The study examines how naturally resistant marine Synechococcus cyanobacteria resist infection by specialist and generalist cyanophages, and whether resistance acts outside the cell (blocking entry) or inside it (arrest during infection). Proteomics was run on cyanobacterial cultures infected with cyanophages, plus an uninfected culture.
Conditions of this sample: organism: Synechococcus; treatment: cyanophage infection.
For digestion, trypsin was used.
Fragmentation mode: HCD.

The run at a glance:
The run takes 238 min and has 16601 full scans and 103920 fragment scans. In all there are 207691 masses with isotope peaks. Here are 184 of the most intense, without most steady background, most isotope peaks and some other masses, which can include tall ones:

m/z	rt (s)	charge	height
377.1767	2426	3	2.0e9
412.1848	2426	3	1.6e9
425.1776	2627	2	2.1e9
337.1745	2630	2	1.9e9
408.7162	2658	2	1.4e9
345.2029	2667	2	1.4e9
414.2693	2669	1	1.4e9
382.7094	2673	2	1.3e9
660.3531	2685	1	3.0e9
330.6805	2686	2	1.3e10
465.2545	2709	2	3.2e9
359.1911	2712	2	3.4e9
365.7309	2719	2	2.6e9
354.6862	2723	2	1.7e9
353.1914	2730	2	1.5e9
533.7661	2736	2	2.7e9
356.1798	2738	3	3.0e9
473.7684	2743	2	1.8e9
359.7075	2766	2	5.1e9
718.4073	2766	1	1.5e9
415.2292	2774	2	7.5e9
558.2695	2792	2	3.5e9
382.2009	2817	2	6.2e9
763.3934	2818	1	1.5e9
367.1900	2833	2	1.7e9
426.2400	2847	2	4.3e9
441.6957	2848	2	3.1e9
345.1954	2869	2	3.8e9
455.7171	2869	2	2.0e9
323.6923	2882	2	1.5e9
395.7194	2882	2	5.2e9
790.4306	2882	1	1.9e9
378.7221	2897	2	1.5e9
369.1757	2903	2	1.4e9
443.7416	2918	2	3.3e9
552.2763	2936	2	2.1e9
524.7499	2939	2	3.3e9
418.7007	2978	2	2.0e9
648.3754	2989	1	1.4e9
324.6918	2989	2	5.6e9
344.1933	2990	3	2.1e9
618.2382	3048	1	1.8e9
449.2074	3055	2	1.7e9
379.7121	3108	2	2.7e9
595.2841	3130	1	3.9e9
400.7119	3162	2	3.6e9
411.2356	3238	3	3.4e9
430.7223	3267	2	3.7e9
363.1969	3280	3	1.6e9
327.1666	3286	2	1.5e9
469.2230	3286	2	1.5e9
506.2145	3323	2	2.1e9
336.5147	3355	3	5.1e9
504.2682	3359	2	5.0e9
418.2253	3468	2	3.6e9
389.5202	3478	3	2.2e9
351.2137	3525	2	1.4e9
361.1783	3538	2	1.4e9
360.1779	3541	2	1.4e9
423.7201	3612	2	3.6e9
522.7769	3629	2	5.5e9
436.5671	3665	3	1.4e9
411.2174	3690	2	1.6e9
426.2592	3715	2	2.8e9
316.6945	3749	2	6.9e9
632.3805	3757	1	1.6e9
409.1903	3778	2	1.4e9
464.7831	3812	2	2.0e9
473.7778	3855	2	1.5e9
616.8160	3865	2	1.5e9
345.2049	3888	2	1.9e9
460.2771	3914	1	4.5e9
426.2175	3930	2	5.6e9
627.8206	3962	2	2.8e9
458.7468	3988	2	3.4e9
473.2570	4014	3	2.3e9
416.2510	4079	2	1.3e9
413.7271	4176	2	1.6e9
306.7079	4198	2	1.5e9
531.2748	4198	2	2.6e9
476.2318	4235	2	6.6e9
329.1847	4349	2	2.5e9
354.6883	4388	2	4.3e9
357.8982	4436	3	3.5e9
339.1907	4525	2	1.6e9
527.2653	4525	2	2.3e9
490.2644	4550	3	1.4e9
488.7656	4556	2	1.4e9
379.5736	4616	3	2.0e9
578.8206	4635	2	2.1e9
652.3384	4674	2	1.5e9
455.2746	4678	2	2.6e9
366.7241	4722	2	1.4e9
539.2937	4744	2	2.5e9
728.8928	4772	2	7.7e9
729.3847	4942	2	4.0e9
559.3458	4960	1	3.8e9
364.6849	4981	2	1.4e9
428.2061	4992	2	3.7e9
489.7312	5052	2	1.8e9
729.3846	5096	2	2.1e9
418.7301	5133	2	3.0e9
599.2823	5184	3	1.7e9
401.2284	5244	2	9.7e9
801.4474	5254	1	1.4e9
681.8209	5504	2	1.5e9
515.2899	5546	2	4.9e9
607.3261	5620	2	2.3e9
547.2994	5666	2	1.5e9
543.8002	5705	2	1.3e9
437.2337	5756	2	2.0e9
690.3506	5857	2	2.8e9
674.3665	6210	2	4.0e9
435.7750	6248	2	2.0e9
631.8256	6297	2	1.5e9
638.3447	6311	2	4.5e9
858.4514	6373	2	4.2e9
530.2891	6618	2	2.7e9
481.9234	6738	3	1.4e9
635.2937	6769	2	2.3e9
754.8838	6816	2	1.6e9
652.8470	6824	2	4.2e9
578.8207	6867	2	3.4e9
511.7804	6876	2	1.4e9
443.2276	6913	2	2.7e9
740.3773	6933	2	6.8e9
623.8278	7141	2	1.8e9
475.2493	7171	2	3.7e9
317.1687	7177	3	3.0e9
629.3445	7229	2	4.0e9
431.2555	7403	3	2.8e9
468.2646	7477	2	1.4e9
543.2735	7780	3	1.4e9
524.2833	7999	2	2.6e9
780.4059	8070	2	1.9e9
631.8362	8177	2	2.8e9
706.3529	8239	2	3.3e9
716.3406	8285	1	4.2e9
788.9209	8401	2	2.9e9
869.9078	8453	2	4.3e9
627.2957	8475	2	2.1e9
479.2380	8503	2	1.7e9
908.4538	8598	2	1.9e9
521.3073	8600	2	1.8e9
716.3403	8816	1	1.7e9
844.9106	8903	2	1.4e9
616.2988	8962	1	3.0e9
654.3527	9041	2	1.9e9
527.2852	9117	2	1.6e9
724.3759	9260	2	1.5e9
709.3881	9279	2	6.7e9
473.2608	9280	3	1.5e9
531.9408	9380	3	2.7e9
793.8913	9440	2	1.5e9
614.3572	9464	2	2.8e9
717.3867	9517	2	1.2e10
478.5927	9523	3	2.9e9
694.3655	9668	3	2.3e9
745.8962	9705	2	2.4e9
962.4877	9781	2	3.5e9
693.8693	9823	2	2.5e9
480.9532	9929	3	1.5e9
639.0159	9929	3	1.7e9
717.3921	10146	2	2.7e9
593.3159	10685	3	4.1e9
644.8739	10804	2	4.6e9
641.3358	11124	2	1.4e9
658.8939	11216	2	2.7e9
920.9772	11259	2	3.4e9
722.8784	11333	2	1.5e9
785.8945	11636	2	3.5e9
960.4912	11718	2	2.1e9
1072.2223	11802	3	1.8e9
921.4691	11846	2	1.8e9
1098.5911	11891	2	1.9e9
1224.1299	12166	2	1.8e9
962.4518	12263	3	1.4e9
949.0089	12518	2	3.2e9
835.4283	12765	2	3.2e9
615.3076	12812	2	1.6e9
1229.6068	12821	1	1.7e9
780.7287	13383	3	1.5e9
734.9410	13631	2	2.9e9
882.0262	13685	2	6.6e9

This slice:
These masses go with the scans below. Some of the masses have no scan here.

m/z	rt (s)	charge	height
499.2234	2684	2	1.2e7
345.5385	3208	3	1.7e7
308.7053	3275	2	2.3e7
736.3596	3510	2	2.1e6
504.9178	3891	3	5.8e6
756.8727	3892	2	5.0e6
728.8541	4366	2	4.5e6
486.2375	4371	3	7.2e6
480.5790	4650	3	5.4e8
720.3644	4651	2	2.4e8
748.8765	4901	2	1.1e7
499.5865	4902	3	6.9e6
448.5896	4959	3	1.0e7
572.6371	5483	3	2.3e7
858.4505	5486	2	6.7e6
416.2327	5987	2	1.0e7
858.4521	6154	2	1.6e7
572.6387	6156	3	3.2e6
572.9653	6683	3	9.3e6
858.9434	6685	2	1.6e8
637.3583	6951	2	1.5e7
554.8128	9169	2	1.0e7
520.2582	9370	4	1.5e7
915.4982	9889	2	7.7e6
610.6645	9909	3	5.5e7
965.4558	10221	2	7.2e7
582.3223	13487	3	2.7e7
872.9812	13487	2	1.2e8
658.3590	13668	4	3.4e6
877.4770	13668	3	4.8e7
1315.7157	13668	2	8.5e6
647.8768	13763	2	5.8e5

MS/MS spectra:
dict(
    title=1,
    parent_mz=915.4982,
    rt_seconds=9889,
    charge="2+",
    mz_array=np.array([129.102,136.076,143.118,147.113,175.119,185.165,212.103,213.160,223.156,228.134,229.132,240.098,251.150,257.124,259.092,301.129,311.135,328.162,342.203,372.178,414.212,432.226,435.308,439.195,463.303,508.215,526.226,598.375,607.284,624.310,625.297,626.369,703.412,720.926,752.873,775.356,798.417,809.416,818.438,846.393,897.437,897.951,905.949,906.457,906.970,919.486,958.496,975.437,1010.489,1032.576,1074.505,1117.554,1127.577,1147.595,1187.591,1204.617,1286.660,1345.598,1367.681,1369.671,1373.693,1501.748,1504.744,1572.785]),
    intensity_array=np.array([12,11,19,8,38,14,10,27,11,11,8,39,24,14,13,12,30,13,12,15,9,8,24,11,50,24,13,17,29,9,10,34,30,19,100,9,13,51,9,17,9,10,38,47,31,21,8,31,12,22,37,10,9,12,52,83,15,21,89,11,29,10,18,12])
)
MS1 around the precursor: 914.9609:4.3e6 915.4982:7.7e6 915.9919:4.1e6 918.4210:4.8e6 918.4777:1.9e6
Best candidate: LVLHYGDLTDSTNLIR
Match probability: 90%
Interpreted peaks:
136.08 → immonium Y
175.12 → y1
185.17 → a2
213.16 → b2
223.16 → int. LH-CO
228.13 → int. NL
251.15 → int. LH
301.13 → int. HY
414.21 → int. LHY
435.31 → a4
463.30 → b4
598.38 → a5
626.37 → b5
703.41 → y6
752.87 → y13 2+
798.42 → b7
809.42 → y14 2+
818.44 → y7
919.49 → y8
1032.58 → y9
1127.58 → b10
1147.60 → y10
1187.59 → y11-NH3
1204.62 → y11
1367.68 → y12
1504.74 → y13

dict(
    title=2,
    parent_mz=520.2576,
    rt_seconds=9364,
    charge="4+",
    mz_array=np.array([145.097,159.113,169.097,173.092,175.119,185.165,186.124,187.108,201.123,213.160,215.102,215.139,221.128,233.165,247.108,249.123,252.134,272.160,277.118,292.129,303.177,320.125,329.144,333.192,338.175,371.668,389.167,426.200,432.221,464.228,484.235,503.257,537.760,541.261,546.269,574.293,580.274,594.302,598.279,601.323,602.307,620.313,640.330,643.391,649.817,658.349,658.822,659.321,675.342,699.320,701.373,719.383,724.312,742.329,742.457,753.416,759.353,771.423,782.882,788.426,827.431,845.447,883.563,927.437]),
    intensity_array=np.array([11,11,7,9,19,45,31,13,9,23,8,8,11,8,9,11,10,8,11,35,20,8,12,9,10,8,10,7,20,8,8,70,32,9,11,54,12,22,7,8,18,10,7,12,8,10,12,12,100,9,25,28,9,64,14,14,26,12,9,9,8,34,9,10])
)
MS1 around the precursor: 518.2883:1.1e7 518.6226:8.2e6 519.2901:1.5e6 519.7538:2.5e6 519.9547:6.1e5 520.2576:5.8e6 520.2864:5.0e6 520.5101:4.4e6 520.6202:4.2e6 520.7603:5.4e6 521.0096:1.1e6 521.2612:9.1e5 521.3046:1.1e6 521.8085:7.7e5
Best candidate: VDNPATFELFGKQGHFDR
Match probability: 40%
Interpreted peaks:
175.12 → y1
187.11 → a2
215.10 → b2
329.14 → b3
333.19 → int. FGK
371.67 → y6-NH3 2+
426.20 → b4
464.23 → y8-NH3 2+
537.76 → y9-NH3 2+
546.27 → y9 2+
580.27 → b6-H2O
594.30 → y10-NH3 2+
598.28 → b6
658.82 → y11-NH3 2+
659.32 → y11-NH3 2+ M+1
742.33 → y6-NH3
759.35 → y6
782.88 → y13-NH3 2+
927.44 → y8-NH3

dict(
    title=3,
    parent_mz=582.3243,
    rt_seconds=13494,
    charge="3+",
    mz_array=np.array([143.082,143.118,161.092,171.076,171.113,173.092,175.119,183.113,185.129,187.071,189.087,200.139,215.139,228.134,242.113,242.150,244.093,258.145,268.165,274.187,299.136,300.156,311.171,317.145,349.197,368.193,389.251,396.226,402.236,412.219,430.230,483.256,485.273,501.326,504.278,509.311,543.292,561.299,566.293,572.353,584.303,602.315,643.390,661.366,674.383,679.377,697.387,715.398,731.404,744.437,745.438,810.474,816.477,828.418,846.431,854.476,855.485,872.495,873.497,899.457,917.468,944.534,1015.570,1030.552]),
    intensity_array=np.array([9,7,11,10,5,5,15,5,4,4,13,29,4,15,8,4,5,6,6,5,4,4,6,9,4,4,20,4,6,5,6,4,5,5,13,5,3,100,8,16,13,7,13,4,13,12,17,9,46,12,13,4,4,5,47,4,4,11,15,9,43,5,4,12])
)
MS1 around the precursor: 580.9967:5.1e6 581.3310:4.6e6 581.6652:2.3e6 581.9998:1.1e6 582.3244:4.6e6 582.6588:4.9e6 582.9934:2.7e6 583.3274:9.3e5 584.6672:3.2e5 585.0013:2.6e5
Best candidate: STAGIATLLADGLGDTIR
Match probability: 90%
Interpreted peaks:
143.12 → int. GI-CO
161.09 → a2
171.08 → b2-H2O
171.11 → int. GI
173.09 → int. TA
175.12 → y1
185.13 → int. IA
187.07 → int. AD
189.09 → b2
215.14 → int. TL
242.11 → b3-H2O
242.15 → int. AGI
244.09 → int. ADG
299.14 → b4-H2O
300.16 → int. LAD
317.15 → b4
389.25 → y3
402.24 → a5
412.22 → b5-H2O
430.23 → b5
483.26 → b6-H2O
504.28 → y4
543.29 → y5-H2O
561.30 → y5
584.30 → b7-H2O
602.32 → b7
674.38 → y6
697.39 → b8-H2O
715.40 → b8
731.40 → y7
810.47 → b9-H2O
828.42 → y8-H2O
846.43 → y8
899.46 → y9-H2O
917.47 → y9
1030.55 → y10
Probable second peptide in the scan: NLSAVLEAAGATAAQVVR, charge 3, m/z 580.99; its peaks: b2 228.13, y2 274.19, b5 485.27, y5 572.35, y6 643.39, y7 744.44, y9 872.50

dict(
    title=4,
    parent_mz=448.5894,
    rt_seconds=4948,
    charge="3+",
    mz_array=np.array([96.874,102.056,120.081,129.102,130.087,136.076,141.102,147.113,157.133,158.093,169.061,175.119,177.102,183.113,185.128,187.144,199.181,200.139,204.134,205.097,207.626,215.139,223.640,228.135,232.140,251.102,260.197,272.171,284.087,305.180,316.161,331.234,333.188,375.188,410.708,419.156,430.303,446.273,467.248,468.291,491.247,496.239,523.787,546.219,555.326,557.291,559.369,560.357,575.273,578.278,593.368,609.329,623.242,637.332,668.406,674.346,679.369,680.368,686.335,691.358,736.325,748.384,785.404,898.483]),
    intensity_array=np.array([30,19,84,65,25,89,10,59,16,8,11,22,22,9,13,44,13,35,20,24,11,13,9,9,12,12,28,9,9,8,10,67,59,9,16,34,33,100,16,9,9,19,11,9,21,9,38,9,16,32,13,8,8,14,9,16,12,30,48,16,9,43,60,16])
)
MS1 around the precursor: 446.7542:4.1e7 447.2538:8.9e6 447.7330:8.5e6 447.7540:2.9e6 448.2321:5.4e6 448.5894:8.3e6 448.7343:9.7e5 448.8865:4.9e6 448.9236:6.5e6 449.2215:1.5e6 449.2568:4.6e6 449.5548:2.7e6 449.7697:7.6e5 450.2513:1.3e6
Best candidate: KPTETEVIITGR
Match probability: 99%
Interpreted peaks:
102.06 → immonium E
158.09 → y1-NH3
175.12 → y1
223.64 → y4 2+
232.14 → y2
316.16 → y3-NH3
333.19 → y3
446.27 → y4
557.29 → b5
686.34 → b6
785.40 → b7
898.48 → b8

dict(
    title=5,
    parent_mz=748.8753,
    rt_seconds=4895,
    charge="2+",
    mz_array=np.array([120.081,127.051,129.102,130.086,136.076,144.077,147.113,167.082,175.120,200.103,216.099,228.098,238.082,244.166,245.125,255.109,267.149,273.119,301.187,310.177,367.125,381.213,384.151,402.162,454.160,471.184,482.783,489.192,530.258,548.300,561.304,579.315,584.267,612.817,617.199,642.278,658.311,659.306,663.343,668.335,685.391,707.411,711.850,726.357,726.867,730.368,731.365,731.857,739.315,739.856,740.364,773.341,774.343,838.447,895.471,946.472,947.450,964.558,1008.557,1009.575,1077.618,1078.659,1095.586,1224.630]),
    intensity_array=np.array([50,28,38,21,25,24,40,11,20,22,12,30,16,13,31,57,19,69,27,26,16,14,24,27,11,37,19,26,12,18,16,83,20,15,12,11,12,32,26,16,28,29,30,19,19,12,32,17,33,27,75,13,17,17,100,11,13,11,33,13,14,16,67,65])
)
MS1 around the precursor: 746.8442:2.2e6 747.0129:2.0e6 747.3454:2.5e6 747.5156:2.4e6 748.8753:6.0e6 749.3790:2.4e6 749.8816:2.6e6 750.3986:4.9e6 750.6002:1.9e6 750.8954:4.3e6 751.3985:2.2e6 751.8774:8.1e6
Best candidate: [Carbamidomethyl]-NTESLGMKPTAYK
Match probability: 90%
Interpreted peaks:
129.10 → y1-H2O
130.09 → y1-NH3
136.08 → immonium Y
144.08 → a1
147.11 → y1
245.13 → a2
255.11 → b2-H2O
273.12 → b2
310.18 → y2
381.21 → y3
384.15 → b3-H2O
402.16 → b3
471.18 → b4-H2O
489.19 → b4
548.30 → y10 2+
561.30 → y5-H2O
579.32 → y5
584.27 → b5-H2O
612.82 → y11 2+
642.28 → b6-NH3
659.31 → b6
663.34 → y12 2+
707.41 → y6
740.36 → precursor-NH3 2+
838.45 → y7
895.47 → y8
1008.56 → y9
1095.59 → y10
1224.63 → y11

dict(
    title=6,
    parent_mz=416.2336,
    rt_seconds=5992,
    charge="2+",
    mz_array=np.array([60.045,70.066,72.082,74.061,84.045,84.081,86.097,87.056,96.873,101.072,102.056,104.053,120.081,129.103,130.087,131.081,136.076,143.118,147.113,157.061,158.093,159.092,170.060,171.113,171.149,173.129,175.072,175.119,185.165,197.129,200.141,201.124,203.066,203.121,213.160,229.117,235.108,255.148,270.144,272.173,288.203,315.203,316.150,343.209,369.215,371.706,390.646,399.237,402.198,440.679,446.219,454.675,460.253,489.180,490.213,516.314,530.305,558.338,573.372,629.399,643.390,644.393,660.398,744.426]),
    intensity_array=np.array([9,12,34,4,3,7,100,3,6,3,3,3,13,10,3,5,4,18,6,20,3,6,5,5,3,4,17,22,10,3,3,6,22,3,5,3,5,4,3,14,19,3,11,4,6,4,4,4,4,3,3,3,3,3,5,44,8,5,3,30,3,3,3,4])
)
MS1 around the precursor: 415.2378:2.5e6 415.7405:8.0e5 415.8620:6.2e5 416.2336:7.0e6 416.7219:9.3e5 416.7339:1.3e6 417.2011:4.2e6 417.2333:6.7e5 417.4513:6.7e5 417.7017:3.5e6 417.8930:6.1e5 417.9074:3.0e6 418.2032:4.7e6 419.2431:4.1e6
Best candidate: SDLVELR
Match probability: 95%
Interpreted peaks:
60.05 → a1
72.08 → immonium V
84.05 → immonium E-H2O
86.10 → immonium L/I
102.06 → immonium E
158.09 → y1-NH3
175.07 → a2
175.12 → y1
185.17 → int. LV-CO
201.12 → int. DL-CO
203.07 → b2
213.16 → int. LV
229.12 → int. DL
288.20 → y2
315.20 → y5 2+
316.15 → b3
399.24 → y3-H2O
516.31 → y4
629.40 → y5
744.43 → y6

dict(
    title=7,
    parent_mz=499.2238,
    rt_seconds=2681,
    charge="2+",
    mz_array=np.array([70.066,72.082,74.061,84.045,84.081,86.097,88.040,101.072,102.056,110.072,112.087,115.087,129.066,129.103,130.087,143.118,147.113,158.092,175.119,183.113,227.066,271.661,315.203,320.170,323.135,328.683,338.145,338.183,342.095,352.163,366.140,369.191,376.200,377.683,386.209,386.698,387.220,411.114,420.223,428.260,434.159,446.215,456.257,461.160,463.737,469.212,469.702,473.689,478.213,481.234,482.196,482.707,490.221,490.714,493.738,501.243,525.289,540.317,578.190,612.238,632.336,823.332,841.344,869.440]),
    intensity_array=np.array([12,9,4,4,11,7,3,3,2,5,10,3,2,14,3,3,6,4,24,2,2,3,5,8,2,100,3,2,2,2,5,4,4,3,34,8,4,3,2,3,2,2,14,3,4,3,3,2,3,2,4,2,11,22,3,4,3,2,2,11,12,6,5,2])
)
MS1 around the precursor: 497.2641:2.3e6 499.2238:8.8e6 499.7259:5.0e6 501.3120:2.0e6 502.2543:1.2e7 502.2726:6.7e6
Best candidate: [Gln->pyro-Glu]-QDDNRPNR
Match probability: 80%
Interpreted peaks:
70.07 → immonium P
84.05 → a1
88.04 → immonium D
101.07 → immonium Q
112.09 → immonium R-NH3
158.09 → y1-NH3
175.12 → y1
227.07 → b2
271.66 → y4 2+
320.17 → y5-NH3 2+
328.68 → y5 2+
342.10 → b3
369.19 → y3-NH3
377.68 → y6-NH3 2+
490.22 → precursor-H2O 2+
490.71 → precursor-NH3 2+
525.29 → y4-NH3
612.24 → b5
823.33 → b7

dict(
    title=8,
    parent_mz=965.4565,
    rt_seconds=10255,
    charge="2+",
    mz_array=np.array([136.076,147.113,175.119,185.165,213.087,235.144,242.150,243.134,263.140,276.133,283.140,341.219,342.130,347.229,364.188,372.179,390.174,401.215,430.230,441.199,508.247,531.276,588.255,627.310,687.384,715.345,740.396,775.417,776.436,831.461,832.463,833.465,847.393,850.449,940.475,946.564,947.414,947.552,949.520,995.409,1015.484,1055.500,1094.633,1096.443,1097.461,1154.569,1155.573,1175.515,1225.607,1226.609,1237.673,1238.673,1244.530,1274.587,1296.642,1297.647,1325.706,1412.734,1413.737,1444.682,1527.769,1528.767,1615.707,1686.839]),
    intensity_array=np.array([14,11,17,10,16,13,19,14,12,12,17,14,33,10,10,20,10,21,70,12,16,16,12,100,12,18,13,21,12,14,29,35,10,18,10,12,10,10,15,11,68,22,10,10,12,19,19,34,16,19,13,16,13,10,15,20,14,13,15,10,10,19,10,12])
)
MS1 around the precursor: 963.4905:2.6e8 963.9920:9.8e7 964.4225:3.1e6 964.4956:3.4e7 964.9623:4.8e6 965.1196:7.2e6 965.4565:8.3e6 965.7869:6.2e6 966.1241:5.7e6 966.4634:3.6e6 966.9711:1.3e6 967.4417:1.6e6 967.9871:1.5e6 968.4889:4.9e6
Best candidate: no peptide assigned

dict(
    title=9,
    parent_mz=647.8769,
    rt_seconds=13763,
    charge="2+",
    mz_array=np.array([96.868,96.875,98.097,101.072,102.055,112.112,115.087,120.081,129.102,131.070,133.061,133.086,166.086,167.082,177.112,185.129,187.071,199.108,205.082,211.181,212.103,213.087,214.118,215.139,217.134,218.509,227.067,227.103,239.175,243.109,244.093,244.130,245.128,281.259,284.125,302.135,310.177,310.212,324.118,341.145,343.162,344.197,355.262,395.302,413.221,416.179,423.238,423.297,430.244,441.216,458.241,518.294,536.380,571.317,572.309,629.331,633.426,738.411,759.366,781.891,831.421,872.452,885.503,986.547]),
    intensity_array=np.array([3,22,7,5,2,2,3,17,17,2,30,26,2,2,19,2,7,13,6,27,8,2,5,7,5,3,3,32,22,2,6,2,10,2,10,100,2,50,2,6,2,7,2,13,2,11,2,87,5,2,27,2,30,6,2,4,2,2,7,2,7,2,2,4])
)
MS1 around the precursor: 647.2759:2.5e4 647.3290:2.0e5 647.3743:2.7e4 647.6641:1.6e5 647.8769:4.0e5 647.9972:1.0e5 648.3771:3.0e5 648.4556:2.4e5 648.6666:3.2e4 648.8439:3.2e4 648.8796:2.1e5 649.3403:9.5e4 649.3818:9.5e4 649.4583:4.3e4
Best candidate: [Delta:H(2)C(2)]-IVALLPFVNPEG
Match probability: 90%
Interpreted peaks:
102.06 → immonium E
112.11 → a1
120.08 → immonium F
185.13 → int. AL
187.07 → y2-H2O
199.11 → int. PE-CO
205.08 → y2
211.18 → a2
212.10 → int. NP
214.12 → int. VN
217.13 → int. PF-CO
227.10 → int. PE
239.18 → b2
245.13 → int. PF
284.13 → y3-H2O
302.14 → y3
310.21 → b3
341.15 → int. NPE
344.20 → int. PFV
395.30 → a4
416.18 → y4
423.30 → b4
458.24 → int. PFVN
536.38 → b5
759.37 → y7
872.45 → y8

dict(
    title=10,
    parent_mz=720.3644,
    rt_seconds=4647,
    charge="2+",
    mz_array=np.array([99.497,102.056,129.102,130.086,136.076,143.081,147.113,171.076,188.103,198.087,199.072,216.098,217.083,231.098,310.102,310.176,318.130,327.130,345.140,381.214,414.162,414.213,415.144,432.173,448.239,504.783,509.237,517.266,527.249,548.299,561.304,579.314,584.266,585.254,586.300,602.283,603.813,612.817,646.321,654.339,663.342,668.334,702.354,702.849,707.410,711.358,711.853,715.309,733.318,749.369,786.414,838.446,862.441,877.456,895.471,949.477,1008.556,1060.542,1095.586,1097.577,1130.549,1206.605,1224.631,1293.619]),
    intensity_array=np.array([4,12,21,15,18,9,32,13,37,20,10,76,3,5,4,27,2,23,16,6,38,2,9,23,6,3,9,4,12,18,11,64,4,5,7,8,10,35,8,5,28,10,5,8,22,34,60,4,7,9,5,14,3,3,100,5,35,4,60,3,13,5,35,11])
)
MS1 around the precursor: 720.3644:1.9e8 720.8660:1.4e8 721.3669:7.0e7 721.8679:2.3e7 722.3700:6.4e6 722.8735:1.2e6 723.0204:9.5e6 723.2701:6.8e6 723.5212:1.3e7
Relative to scan 5, the neutral mass is about 57.02 Da lighter. The peaks in common include scan 5's y7, y8, y9, y10, y10 2+, y11, y11 2+ and y12 2+. Shifted by that mass: scan 5's b2 to 216.10, b3 to 345.14, b4 to 432.17, b6 to 602.28.
Best candidate: NTESLGMKPTAYK
Match probability: 99%
Interpreted peaks:
102.06 → immonium E
129.10 → y1-H2O
130.09 → y1-NH3
136.08 → immonium Y
147.11 → y1
188.10 → a2
198.09 → b2-H2O
199.07 → b2-NH3
216.10 → b2
217.08 → int. ES
231.10 → int. TE
310.18 → y2
318.13 → int. TES
327.13 → b3-H2O
345.14 → b3
381.21 → y3
414.16 → b4-H2O
415.14 → b4-NH3
432.17 → b4
448.24 → y8 2+
504.78 → y9 2+
527.25 → b5-H2O
548.30 → y10 2+
561.30 → y5-H2O
579.31 → y5
584.27 → b6-H2O
585.25 → b6-NH3
602.28 → b6
603.81 → y11-H2O 2+
612.82 → y11 2+
654.34 → y12-H2O 2+
663.34 → y12 2+
707.41 → y6
711.36 → precursor-H2O 2+
711.85 → precursor-NH3 2+
715.31 → b7-H2O
733.32 → b7
838.45 → y7
877.46 → y8-H2O
895.47 → y8
1008.56 → y9
1095.59 → y10
1130.55 → b11
1224.63 → y11
1293.62 → b12

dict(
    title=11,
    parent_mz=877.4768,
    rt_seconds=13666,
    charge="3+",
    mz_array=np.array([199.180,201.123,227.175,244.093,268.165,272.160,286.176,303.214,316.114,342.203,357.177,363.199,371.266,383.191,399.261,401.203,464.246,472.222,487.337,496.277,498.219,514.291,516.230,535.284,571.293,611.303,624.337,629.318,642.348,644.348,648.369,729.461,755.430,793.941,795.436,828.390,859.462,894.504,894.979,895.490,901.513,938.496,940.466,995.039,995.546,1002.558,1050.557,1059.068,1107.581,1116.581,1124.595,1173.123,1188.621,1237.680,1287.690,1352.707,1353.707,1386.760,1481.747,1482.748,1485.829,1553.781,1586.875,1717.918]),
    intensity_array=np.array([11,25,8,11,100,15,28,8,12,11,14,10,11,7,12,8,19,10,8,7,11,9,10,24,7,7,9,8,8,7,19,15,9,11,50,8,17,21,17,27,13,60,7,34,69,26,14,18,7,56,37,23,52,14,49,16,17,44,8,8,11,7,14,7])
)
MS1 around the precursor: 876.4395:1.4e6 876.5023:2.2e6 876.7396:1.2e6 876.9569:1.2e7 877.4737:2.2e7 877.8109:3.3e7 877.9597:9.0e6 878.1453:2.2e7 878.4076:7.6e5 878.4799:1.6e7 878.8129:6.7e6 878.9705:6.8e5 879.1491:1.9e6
Best candidate: ATLLDQLSAMTVVVADTGDLEAIRK
Match probability: 99%
Interpreted peaks:
199.18 → int. LL-CO
201.12 → int. LS
227.18 → int. LL
244.09 → int. DQ
268.17 → b3-H2O
272.16 → int. LSA
286.18 → b3
303.21 → y2
342.20 → int. LLD
357.18 → int. LDQ
371.27 → a4
399.26 → b4
487.34 → y4
496.28 → b5-H2O
514.29 → b5
624.34 → b6-H2O
642.35 → b6
644.35 → y12 2+
729.46 → y6
755.43 → b7
793.94 → y15 2+
859.46 → y16 2+
894.98 → y17 2+
895.49 → b9-H2O
901.51 → y8
938.50 → y18 2+
995.04 → y19 2+
995.55 → y19 2+ M+1
1002.56 → y9
1050.56 → y20-NH3 2+
1059.07 → y20 2+
1107.58 → y21-H2O 2+
1116.58 → y21 2+
1173.12 → y22 2+
1188.62 → y11
1287.69 → y12
1386.76 → y13
1485.83 → y14
1586.88 → y15
1717.92 → y16

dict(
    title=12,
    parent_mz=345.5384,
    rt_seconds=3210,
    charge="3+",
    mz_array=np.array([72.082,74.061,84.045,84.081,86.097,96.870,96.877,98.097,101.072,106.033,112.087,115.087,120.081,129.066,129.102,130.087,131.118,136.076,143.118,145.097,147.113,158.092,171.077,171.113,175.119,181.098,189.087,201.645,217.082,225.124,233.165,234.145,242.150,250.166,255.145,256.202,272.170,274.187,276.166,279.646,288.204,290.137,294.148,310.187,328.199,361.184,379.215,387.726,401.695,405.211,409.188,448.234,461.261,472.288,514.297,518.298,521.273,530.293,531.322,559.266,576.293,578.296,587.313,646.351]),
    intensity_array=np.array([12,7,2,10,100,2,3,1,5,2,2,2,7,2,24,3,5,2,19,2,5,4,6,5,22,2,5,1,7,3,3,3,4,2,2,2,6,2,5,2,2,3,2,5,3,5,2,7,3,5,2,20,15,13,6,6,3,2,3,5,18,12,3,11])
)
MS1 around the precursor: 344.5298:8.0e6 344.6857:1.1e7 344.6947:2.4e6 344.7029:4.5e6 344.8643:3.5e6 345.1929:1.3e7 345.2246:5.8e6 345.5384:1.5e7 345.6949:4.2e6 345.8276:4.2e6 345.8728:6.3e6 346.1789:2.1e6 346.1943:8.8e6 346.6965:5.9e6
Best candidate: LFKDEVRK
Match probability: 99%
Interpreted peaks:
72.08 → immonium V
74.06 → y1 2+
84.05 → immonium E-H2O
84.08 → immonium K-NH3
86.10 → immonium L/I
112.09 → immonium R-NH3
120.08 → immonium F
129.10 → y1-H2O
130.09 → y1-NH3
147.11 → y1
201.65 → y3 2+
233.17 → a2
379.22 → y6-NH3 2+
387.73 → y6 2+
461.26 → y7 2+
514.30 → y4-NH3
531.32 → y4
646.35 → y5

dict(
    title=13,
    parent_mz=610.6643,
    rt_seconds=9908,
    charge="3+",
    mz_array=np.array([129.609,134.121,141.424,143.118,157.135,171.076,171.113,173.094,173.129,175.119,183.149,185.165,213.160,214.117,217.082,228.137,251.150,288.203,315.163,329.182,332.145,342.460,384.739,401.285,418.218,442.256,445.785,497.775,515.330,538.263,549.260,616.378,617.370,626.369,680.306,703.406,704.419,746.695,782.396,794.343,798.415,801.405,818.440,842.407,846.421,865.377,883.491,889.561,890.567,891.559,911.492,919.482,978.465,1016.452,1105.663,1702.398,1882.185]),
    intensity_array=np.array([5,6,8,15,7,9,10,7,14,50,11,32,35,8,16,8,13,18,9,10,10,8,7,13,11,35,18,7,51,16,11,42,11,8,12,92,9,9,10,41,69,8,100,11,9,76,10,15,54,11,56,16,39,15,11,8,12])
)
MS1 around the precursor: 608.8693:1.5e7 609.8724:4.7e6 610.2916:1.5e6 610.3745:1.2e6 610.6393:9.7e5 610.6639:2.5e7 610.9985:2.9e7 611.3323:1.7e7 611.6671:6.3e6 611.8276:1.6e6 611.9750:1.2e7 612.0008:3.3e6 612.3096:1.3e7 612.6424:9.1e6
Same neutral mass as scan 1, at another charge and at about the same time. Recurring here: scan 1's b2, b5, b7, y1, y6, y7 and y8.
Best candidate: LVLHYGDLTDSTNLIR
Match probability: 99%
Interpreted peaks:
175.12 → y1
185.17 → a2
213.16 → b2
217.08 → int. TD
251.15 → int. LH
288.20 → y2
329.18 → int. TNL
401.29 → y3
497.78 → b9-H2O 2+
515.33 → y4
616.38 → y5
626.37 → b5
703.41 → y6
798.42 → b7
801.41 → y7-NH3
818.44 → y7
911.49 → b8
919.48 → y8

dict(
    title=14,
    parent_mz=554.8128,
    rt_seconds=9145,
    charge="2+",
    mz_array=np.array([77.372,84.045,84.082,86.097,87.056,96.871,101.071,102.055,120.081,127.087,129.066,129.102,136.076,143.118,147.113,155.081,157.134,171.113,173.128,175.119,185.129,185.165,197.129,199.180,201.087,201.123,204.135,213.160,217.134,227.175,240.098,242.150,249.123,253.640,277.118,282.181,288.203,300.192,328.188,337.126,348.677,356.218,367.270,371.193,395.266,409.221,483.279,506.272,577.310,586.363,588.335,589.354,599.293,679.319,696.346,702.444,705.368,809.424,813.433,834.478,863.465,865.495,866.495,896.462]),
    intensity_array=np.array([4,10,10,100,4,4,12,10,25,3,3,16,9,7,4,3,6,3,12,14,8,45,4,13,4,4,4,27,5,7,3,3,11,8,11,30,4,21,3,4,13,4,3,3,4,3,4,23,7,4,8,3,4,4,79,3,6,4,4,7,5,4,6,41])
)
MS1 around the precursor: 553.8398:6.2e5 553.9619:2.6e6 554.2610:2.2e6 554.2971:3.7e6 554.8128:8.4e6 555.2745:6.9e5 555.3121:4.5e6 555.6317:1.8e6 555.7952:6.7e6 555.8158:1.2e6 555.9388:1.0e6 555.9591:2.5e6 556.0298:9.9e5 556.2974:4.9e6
Best candidate: LVSIPGGFYR
Match probability: 99%
Interpreted peaks:
86.10 → immonium L/I
120.08 → immonium F
127.09 → int. PG-CO
136.08 → immonium Y
155.08 → int. PG
173.13 → int. SI-CO
175.12 → y1
185.17 → a2
201.12 → int. SI
213.16 → b2
282.18 → b3-H2O
300.19 → b3
348.68 → y6 2+
395.27 → b4-H2O
599.29 → y5
679.32 → y6-NH3
696.35 → y6
809.42 → y7
896.46 → y8

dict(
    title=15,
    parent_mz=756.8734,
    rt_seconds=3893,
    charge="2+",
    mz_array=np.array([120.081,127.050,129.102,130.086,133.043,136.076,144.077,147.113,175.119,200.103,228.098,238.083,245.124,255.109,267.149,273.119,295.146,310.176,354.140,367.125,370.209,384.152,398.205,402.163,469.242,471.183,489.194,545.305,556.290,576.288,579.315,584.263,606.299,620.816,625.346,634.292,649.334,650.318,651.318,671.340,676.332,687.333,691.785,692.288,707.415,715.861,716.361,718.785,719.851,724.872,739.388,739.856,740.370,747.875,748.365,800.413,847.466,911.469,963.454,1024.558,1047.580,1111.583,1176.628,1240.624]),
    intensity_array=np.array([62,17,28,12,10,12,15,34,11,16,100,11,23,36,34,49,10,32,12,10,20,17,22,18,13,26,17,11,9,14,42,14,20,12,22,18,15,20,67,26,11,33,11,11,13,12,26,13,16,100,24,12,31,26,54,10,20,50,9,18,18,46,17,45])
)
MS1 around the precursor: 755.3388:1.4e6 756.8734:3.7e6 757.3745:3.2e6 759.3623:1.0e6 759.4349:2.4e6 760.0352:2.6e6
Compared with scan 5, the neutral mass is about 16.00 Da heavier. Recurring here: scan 5's b2, b3, b4, y1, y2, y5 and y6. Shifted by that mass, divided by the ion's charge: scan 5's y8 to 911.47, y9 to 1024.56, y10 to 1111.58, y10 2+ to 556.29, y11 to 1240.62.
Best candidate: [Carbamidomethyl]-NTESLGM[Oxidation]KPTAYK
Match probability: 85%
Interpreted peaks:
129.10 → y1-H2O
130.09 → y1-NH3
136.08 → immonium Y
144.08 → a1
147.11 → y1
245.12 → a2
255.11 → b2-H2O
273.12 → b2
310.18 → y2
384.15 → b3-H2O
402.16 → b3
471.18 → b4-H2O
489.19 → b4
556.29 → y10 2+
579.32 → y5
584.26 → b5-H2O
620.82 → y11 2+
671.34 → y12 2+
707.42 → y6
724.87 → precursor-CH4SO 2+
747.88 → precursor-H2O 2+
748.37 → precursor-NH3 2+
847.47 → y8-CH4SO
911.47 → y8
1024.56 → y9
1047.58 → y10-CH4SO
1111.58 → y10
1176.63 → y11-CH4SO
1240.62 → y11

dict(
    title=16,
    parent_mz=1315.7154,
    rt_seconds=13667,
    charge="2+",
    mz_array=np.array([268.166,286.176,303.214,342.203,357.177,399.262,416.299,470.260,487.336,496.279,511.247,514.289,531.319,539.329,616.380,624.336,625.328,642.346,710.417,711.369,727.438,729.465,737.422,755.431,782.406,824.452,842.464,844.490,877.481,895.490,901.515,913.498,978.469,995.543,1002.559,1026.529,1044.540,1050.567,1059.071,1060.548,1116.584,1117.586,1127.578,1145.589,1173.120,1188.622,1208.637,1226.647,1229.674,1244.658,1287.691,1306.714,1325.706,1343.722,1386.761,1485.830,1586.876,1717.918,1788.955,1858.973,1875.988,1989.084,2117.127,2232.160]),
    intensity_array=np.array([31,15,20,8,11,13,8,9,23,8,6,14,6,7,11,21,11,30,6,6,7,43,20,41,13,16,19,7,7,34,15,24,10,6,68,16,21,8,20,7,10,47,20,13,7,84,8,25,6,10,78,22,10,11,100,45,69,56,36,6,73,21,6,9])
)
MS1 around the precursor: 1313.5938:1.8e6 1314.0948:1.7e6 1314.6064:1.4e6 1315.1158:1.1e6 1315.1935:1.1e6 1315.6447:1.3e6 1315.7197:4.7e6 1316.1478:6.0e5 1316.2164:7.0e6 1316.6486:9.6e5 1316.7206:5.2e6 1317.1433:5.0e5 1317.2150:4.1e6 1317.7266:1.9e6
The same neutral mass as scan 11, in a different charge state and at about the same time. Recurring here: scan 11's y12, y13, y14, y15, y16, y20 2+, y21 2+ and y22 2+.
Best candidate: ATLLDQLSAMTVVVADTGDLEAIRK
Match probability: 99%
Interpreted peaks:
268.17 → b3-H2O
286.18 → b3
303.21 → y2
342.20 → int. LLD
357.18 → int. LDQ
399.26 → b4
416.30 → y3
470.26 → int. LLDQ
487.34 → y4
496.28 → b5-H2O
514.29 → b5
616.38 → y5
624.34 → b6-H2O
642.35 → b6
727.44 → a7
729.47 → y6
737.42 → b7-H2O
755.43 → b7
824.45 → b8-H2O
842.46 → b8
844.49 → y7
895.49 → b9-H2O
901.52 → y8
913.50 → b9
1002.56 → y9
1026.53 → b10-H2O
1044.54 → b10
1059.07 → y20 2+
1116.58 → y21 2+
1117.59 → y10
1127.58 → b11-H2O
1145.59 → b11
1173.12 → y22 2+
1188.62 → y11
1226.65 → b12-H2O
1229.67 → y23 2+
1244.66 → b12
1287.69 → y12
1306.71 → precursor-H2O 2+
1325.71 → b13-H2O
1343.72 → b13
1386.76 → y13
1485.83 → y14
1586.88 → y15
1717.92 → y16
1788.96 → y17
1858.97 → y18-NH3
1875.99 → y18
1989.08 → y19
2117.13 → y20
2232.16 → y21

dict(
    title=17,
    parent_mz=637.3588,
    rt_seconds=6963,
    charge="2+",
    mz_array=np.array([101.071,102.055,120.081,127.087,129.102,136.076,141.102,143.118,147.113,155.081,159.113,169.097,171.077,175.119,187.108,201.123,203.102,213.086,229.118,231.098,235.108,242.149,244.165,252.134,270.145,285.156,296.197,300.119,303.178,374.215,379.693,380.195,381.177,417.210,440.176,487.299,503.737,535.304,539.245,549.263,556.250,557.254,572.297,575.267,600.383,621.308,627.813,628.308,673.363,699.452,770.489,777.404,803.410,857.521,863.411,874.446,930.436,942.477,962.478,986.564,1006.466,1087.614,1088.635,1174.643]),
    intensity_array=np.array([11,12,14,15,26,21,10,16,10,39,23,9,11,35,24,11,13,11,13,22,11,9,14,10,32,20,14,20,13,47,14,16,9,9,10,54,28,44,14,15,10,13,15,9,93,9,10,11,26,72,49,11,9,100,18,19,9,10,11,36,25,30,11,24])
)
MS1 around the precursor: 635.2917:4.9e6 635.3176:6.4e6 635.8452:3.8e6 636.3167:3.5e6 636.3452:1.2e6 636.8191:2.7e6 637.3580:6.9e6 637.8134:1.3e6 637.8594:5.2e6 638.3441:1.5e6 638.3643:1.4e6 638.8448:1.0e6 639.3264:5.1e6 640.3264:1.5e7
Best candidate: VSTESAVLLAQR
Match probability: 99%
Interpreted peaks:
101.07 → immonium Q
102.06 → immonium E
159.11 → a2
169.10 → b2-H2O
175.12 → y1
187.11 → b2
203.10 → int. TE-CO
213.09 → int. TE-H2O
231.10 → int. TE
270.15 → b3-H2O
303.18 → y2
374.22 → y3
487.30 → y4
535.30 → y10-H2O 2+
557.25 → b6-H2O
575.27 → b6
600.38 → y5
699.45 → y6
770.49 → y7
857.52 → y8
986.56 → y9
1087.61 → y10
1174.64 → y11

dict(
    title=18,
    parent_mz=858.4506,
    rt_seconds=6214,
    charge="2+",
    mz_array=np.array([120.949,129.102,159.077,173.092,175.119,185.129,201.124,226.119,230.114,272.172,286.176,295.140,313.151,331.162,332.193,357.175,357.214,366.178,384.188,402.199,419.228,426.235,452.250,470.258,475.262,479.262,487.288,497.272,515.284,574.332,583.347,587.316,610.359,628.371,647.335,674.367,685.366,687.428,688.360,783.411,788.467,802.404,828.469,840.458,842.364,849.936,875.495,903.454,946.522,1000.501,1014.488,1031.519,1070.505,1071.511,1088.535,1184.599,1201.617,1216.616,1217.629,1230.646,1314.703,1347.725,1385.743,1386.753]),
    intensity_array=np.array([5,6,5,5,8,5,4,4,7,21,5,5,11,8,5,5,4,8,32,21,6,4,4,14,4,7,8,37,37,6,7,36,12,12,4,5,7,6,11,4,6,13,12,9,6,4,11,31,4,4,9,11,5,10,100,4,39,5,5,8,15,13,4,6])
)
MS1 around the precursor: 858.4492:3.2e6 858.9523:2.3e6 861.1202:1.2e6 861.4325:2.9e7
Best candidate: SAATALIGQTNTPASGGAK
Match probability: 99%
Interpreted peaks:
129.10 → y1-H2O
159.08 → b2
173.09 → int. AT
185.13 → int. AL
201.12 → y2-NH3
230.11 → b3
286.18 → int. TAL
313.15 → b4-H2O
331.16 → b4
332.19 → y4
357.18 → int. TPAS
357.21 → int. ATAL
384.19 → b5-H2O
402.20 → b5
419.23 → y5
487.29 → a6
497.27 → b6-H2O
515.28 → b6
587.32 → y7
610.36 → b7-H2O
628.37 → b7
688.36 → y8
802.40 → y9
849.94 → precursor-NH3 2+
903.45 → y10
1014.49 → y11-NH3
1031.52 → y11
1071.51 → y12-NH3
1088.54 → y12
1184.60 → y13-NH3
1201.62 → y13
1314.70 → y14
1385.74 → y15
1386.75 → y15 M+1

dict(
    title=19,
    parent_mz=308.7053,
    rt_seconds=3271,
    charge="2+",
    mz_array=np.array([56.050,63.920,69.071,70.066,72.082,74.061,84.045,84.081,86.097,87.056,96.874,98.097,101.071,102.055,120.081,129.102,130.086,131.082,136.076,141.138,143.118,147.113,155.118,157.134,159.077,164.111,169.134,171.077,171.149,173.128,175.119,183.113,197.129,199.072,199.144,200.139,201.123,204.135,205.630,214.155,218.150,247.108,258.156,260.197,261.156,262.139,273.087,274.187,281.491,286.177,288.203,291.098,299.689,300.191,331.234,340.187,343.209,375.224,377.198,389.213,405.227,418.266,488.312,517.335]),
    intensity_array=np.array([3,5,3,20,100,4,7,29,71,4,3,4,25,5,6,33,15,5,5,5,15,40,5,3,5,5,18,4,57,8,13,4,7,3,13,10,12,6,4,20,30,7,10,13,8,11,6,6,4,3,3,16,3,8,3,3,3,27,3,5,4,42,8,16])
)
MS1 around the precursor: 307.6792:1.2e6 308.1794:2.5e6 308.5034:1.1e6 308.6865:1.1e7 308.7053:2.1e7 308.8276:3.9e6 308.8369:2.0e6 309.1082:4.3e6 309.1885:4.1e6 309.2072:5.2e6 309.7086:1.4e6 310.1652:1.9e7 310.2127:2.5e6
Best candidate: not identified

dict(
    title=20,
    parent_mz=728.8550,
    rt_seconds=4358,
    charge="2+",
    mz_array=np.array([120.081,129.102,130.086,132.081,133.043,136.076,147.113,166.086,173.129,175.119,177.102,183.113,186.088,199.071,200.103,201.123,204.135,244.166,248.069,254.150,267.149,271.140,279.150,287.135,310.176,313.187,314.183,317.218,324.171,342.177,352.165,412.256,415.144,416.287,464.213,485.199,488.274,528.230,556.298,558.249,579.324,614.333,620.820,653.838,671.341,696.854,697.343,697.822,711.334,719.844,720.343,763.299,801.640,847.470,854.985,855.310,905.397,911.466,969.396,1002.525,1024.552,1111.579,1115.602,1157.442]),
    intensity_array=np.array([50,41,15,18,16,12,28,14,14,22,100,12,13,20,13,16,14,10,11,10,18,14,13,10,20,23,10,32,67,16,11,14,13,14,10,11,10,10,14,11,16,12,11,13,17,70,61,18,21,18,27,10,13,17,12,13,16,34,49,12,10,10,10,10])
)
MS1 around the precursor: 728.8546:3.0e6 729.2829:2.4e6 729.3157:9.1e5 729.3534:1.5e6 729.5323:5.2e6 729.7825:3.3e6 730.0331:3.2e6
Relative to scan 15, this peptide measures about 56.04 Da lighter. Shared peaks include that scan's y2, y5, y8, y9, y10, y10 2+, y11 2+ and y12 2+.
Best candidate: N[Deamidated]TESLGM[Oxidation]KPTAYK
Match probability: 99%
Interpreted peaks:
129.10 → y1-H2O
130.09 → y1-NH3
136.08 → immonium Y
147.11 → y1
199.07 → b2-H2O
310.18 → y2
415.14 → b4-H2O
528.23 → b5-H2O
556.30 → y10 2+
579.32 → y5
620.82 → y11 2+
671.34 → y12 2+
696.85 → precursor-CH4SO 2+
719.84 → precursor-H2O 2+
720.34 → precursor-NH3 2+
847.47 → y8-CH4SO
911.47 → y8
1024.55 → y9
1111.58 → y10

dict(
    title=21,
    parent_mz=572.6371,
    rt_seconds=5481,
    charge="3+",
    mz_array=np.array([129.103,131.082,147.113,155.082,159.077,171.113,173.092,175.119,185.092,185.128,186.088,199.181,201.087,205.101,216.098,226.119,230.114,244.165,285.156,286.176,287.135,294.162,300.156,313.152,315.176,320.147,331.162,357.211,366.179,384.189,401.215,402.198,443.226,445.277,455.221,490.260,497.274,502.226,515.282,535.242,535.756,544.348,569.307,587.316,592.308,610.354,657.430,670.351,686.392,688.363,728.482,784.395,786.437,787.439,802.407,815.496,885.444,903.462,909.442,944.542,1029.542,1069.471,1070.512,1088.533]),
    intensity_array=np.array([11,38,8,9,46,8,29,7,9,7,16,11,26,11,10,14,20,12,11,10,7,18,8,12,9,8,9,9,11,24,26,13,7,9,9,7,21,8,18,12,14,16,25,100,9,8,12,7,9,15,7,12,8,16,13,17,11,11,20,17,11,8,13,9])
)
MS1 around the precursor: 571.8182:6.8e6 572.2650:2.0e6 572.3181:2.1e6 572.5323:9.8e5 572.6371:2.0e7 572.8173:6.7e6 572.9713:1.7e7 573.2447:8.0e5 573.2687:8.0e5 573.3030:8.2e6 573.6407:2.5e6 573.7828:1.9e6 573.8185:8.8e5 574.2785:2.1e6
The same neutral mass as scan 18, in a different charge state, but 12 min earlier. Recurring here: scan 18's b4, b5, b6, y7, y8, y9, y10 and y12.
Best candidate: SAATALIGQTNTPASGGAK
Match probability: 99%
Interpreted peaks:
129.10 → y1-H2O
131.08 → a2
147.11 → y1
155.08 → int. AT-H2O
159.08 → b2
171.11 → int. IG
173.09 → int. AT
185.13 → int. AL
186.09 → int. GQ
216.10 → int. TN
230.11 → b3
285.16 → y7-H2O 2+
286.18 → int. TAL
287.14 → int. GQT
294.16 → y7 2+
313.15 → b4-H2O
331.16 → b4
357.21 → int. ATAL
384.19 → b5-H2O
401.22 → y5-H2O
402.20 → b5
443.23 → y10-H2O 2+
490.26 → y6
497.27 → b6-H2O
515.28 → b6
569.31 → y7-H2O
587.32 → y7
592.31 → y13-H2O 2+
610.35 → b7-H2O
670.35 → y8-H2O
688.36 → y8
784.40 → y9-H2O
802.41 → y9
885.44 → y10-H2O
903.46 → y10
1088.53 → y12

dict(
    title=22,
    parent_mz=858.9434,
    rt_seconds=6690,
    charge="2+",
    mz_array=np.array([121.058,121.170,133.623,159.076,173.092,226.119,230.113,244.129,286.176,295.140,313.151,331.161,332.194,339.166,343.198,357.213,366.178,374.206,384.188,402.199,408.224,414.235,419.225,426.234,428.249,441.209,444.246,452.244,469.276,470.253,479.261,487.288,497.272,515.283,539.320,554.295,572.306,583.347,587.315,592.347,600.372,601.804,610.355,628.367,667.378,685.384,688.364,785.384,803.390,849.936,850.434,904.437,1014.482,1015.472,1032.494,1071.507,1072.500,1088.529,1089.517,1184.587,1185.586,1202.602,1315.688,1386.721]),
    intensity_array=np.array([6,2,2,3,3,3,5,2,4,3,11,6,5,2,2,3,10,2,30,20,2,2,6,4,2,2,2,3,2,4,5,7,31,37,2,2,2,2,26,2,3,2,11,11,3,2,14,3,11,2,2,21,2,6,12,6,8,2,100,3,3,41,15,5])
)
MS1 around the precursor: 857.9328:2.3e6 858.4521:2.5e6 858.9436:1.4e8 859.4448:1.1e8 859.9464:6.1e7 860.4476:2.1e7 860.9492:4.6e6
Relative to scan 21, this peptide measures about 0.98 Da heavier. The peaks in common include scan 21's b2, b3, b4, b5, b6, y7 and y8. Shifted by that mass: that scan's y9 to 803.39, y10 to 904.44, y12 to 1089.52.
Best candidate: SAATALIGQTN[Deamidated]TPASGGAK
Match probability: 99%
Interpreted peaks:
159.08 → b2
173.09 → int. AT
226.12 → int. AAT-H2O
230.11 → b3
244.13 → int. AAT
286.18 → int. TAL
313.15 → b4-H2O
331.16 → b4
332.19 → y4
357.21 → int. ATAL
374.21 → a5
384.19 → b5-H2O
402.20 → b5
419.23 → y5
441.21 → int. PASGGA
487.29 → a6
497.27 → b6-H2O
515.28 → b6
587.32 → y7
600.37 → a7
601.80 → y13 2+
610.36 → b7-H2O
628.37 → b7
667.38 → b8-H2O
685.38 → b8
688.36 → y8
785.38 → y9-H2O
803.39 → y9
849.94 → precursor-H2O 2+
850.43 → precursor-NH3 2+
904.44 → y10
1014.48 → y11-H2O
1015.47 → y11-NH3
1032.49 → y11
1071.51 → y12-H2O
1072.50 → y12-NH3
1089.52 → y12
1184.59 → y13-H2O
1185.59 → y13-H2O M+1
1202.60 → y13
1315.69 → y14
1386.72 → y15

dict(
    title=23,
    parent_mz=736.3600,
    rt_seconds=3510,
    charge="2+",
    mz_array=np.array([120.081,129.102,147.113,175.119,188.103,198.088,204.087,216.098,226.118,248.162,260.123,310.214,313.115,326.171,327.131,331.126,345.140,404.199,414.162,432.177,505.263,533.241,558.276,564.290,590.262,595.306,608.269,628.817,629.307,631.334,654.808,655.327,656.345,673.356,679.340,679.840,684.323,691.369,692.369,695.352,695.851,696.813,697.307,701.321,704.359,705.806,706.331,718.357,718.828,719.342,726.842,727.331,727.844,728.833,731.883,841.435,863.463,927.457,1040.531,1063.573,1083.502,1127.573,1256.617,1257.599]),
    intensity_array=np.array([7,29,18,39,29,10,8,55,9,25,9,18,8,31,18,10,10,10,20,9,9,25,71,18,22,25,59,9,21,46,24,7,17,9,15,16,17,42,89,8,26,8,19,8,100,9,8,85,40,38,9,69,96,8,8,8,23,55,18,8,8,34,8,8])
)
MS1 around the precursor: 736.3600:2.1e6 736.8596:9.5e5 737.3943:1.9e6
Best candidate: NTESLGM[Oxidation]KP[Oxidation]TAYK
Match probability: 40%
Interpreted peaks:
129.10 → y1-H2O
147.11 → y1
188.10 → a2
198.09 → b2-H2O
216.10 → b2
327.13 → b3-H2O
345.14 → b3
414.16 → b4-H2O
432.18 → b4
564.29 → y10 2+
595.31 → y5
628.82 → y11 2+
679.34 → y12 2+
679.84 → y12 2+ M+1
704.36 → precursor-CH4SO 2+
727.84 → precursor-NH3 2+
863.46 → y8-CH4SO
927.46 → y8
1040.53 → y9
1063.57 → y10-CH4SO
1127.57 → y10
1256.62 → y11

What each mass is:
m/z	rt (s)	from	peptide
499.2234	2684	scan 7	[Gln->pyro-Glu]-QDDNRPNR (uncertain)
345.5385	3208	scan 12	LFKDEVRK
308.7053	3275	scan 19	no label
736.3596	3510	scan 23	NTESLGM[Oxidation]KP[Oxidation]TAYK (only a guess)
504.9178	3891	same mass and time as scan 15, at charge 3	[Carbamidomethyl]-NTESLGM[Oxidation]KPTAYK
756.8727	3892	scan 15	[Carbamidomethyl]-NTESLGM[Oxidation]KPTAYK
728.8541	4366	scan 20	N[Deamidated]TESLGM[Oxidation]KPTAYK
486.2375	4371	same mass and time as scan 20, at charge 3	N[Deamidated]TESLGM[Oxidation]KPTAYK
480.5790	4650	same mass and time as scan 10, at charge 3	NTESLGMKPTAYK
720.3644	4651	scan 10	NTESLGMKPTAYK
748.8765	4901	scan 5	[Carbamidomethyl]-NTESLGMKPTAYK
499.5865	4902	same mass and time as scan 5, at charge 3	[Carbamidomethyl]-NTESLGMKPTAYK
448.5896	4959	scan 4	KPTETEVIITGR
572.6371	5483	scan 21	SAATALIGQTNTPASGGAK
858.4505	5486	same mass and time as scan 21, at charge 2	SAATALIGQTNTPASGGAK
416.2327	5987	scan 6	SDLVELR
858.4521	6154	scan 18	SAATALIGQTNTPASGGAK
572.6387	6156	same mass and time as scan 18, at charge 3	SAATALIGQTNTPASGGAK
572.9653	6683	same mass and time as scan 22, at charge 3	SAATALIGQTN[Deamidated]TPASGGAK
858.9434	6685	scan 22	SAATALIGQTN[Deamidated]TPASGGAK
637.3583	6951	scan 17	VSTESAVLLAQR
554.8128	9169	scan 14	LVSIPGGFYR
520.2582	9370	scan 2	VDNPATFELFGKQGHFDR (only a guess)
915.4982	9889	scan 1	LVLHYGDLTDSTNLIR
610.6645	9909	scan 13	LVLHYGDLTDSTNLIR
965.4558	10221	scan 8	no label
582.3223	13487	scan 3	STAGIATLLADGLGDTIR
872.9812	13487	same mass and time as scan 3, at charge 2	STAGIATLLADGLGDTIR
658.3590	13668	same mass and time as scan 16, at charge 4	ATLLDQLSAMTVVVADTGDLEAIRK
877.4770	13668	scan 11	ATLLDQLSAMTVVVADTGDLEAIRK
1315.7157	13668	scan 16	ATLLDQLSAMTVVVADTGDLEAIRK
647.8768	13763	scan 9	[Delta:H(2)C(2)]-IVALLPFVNPEG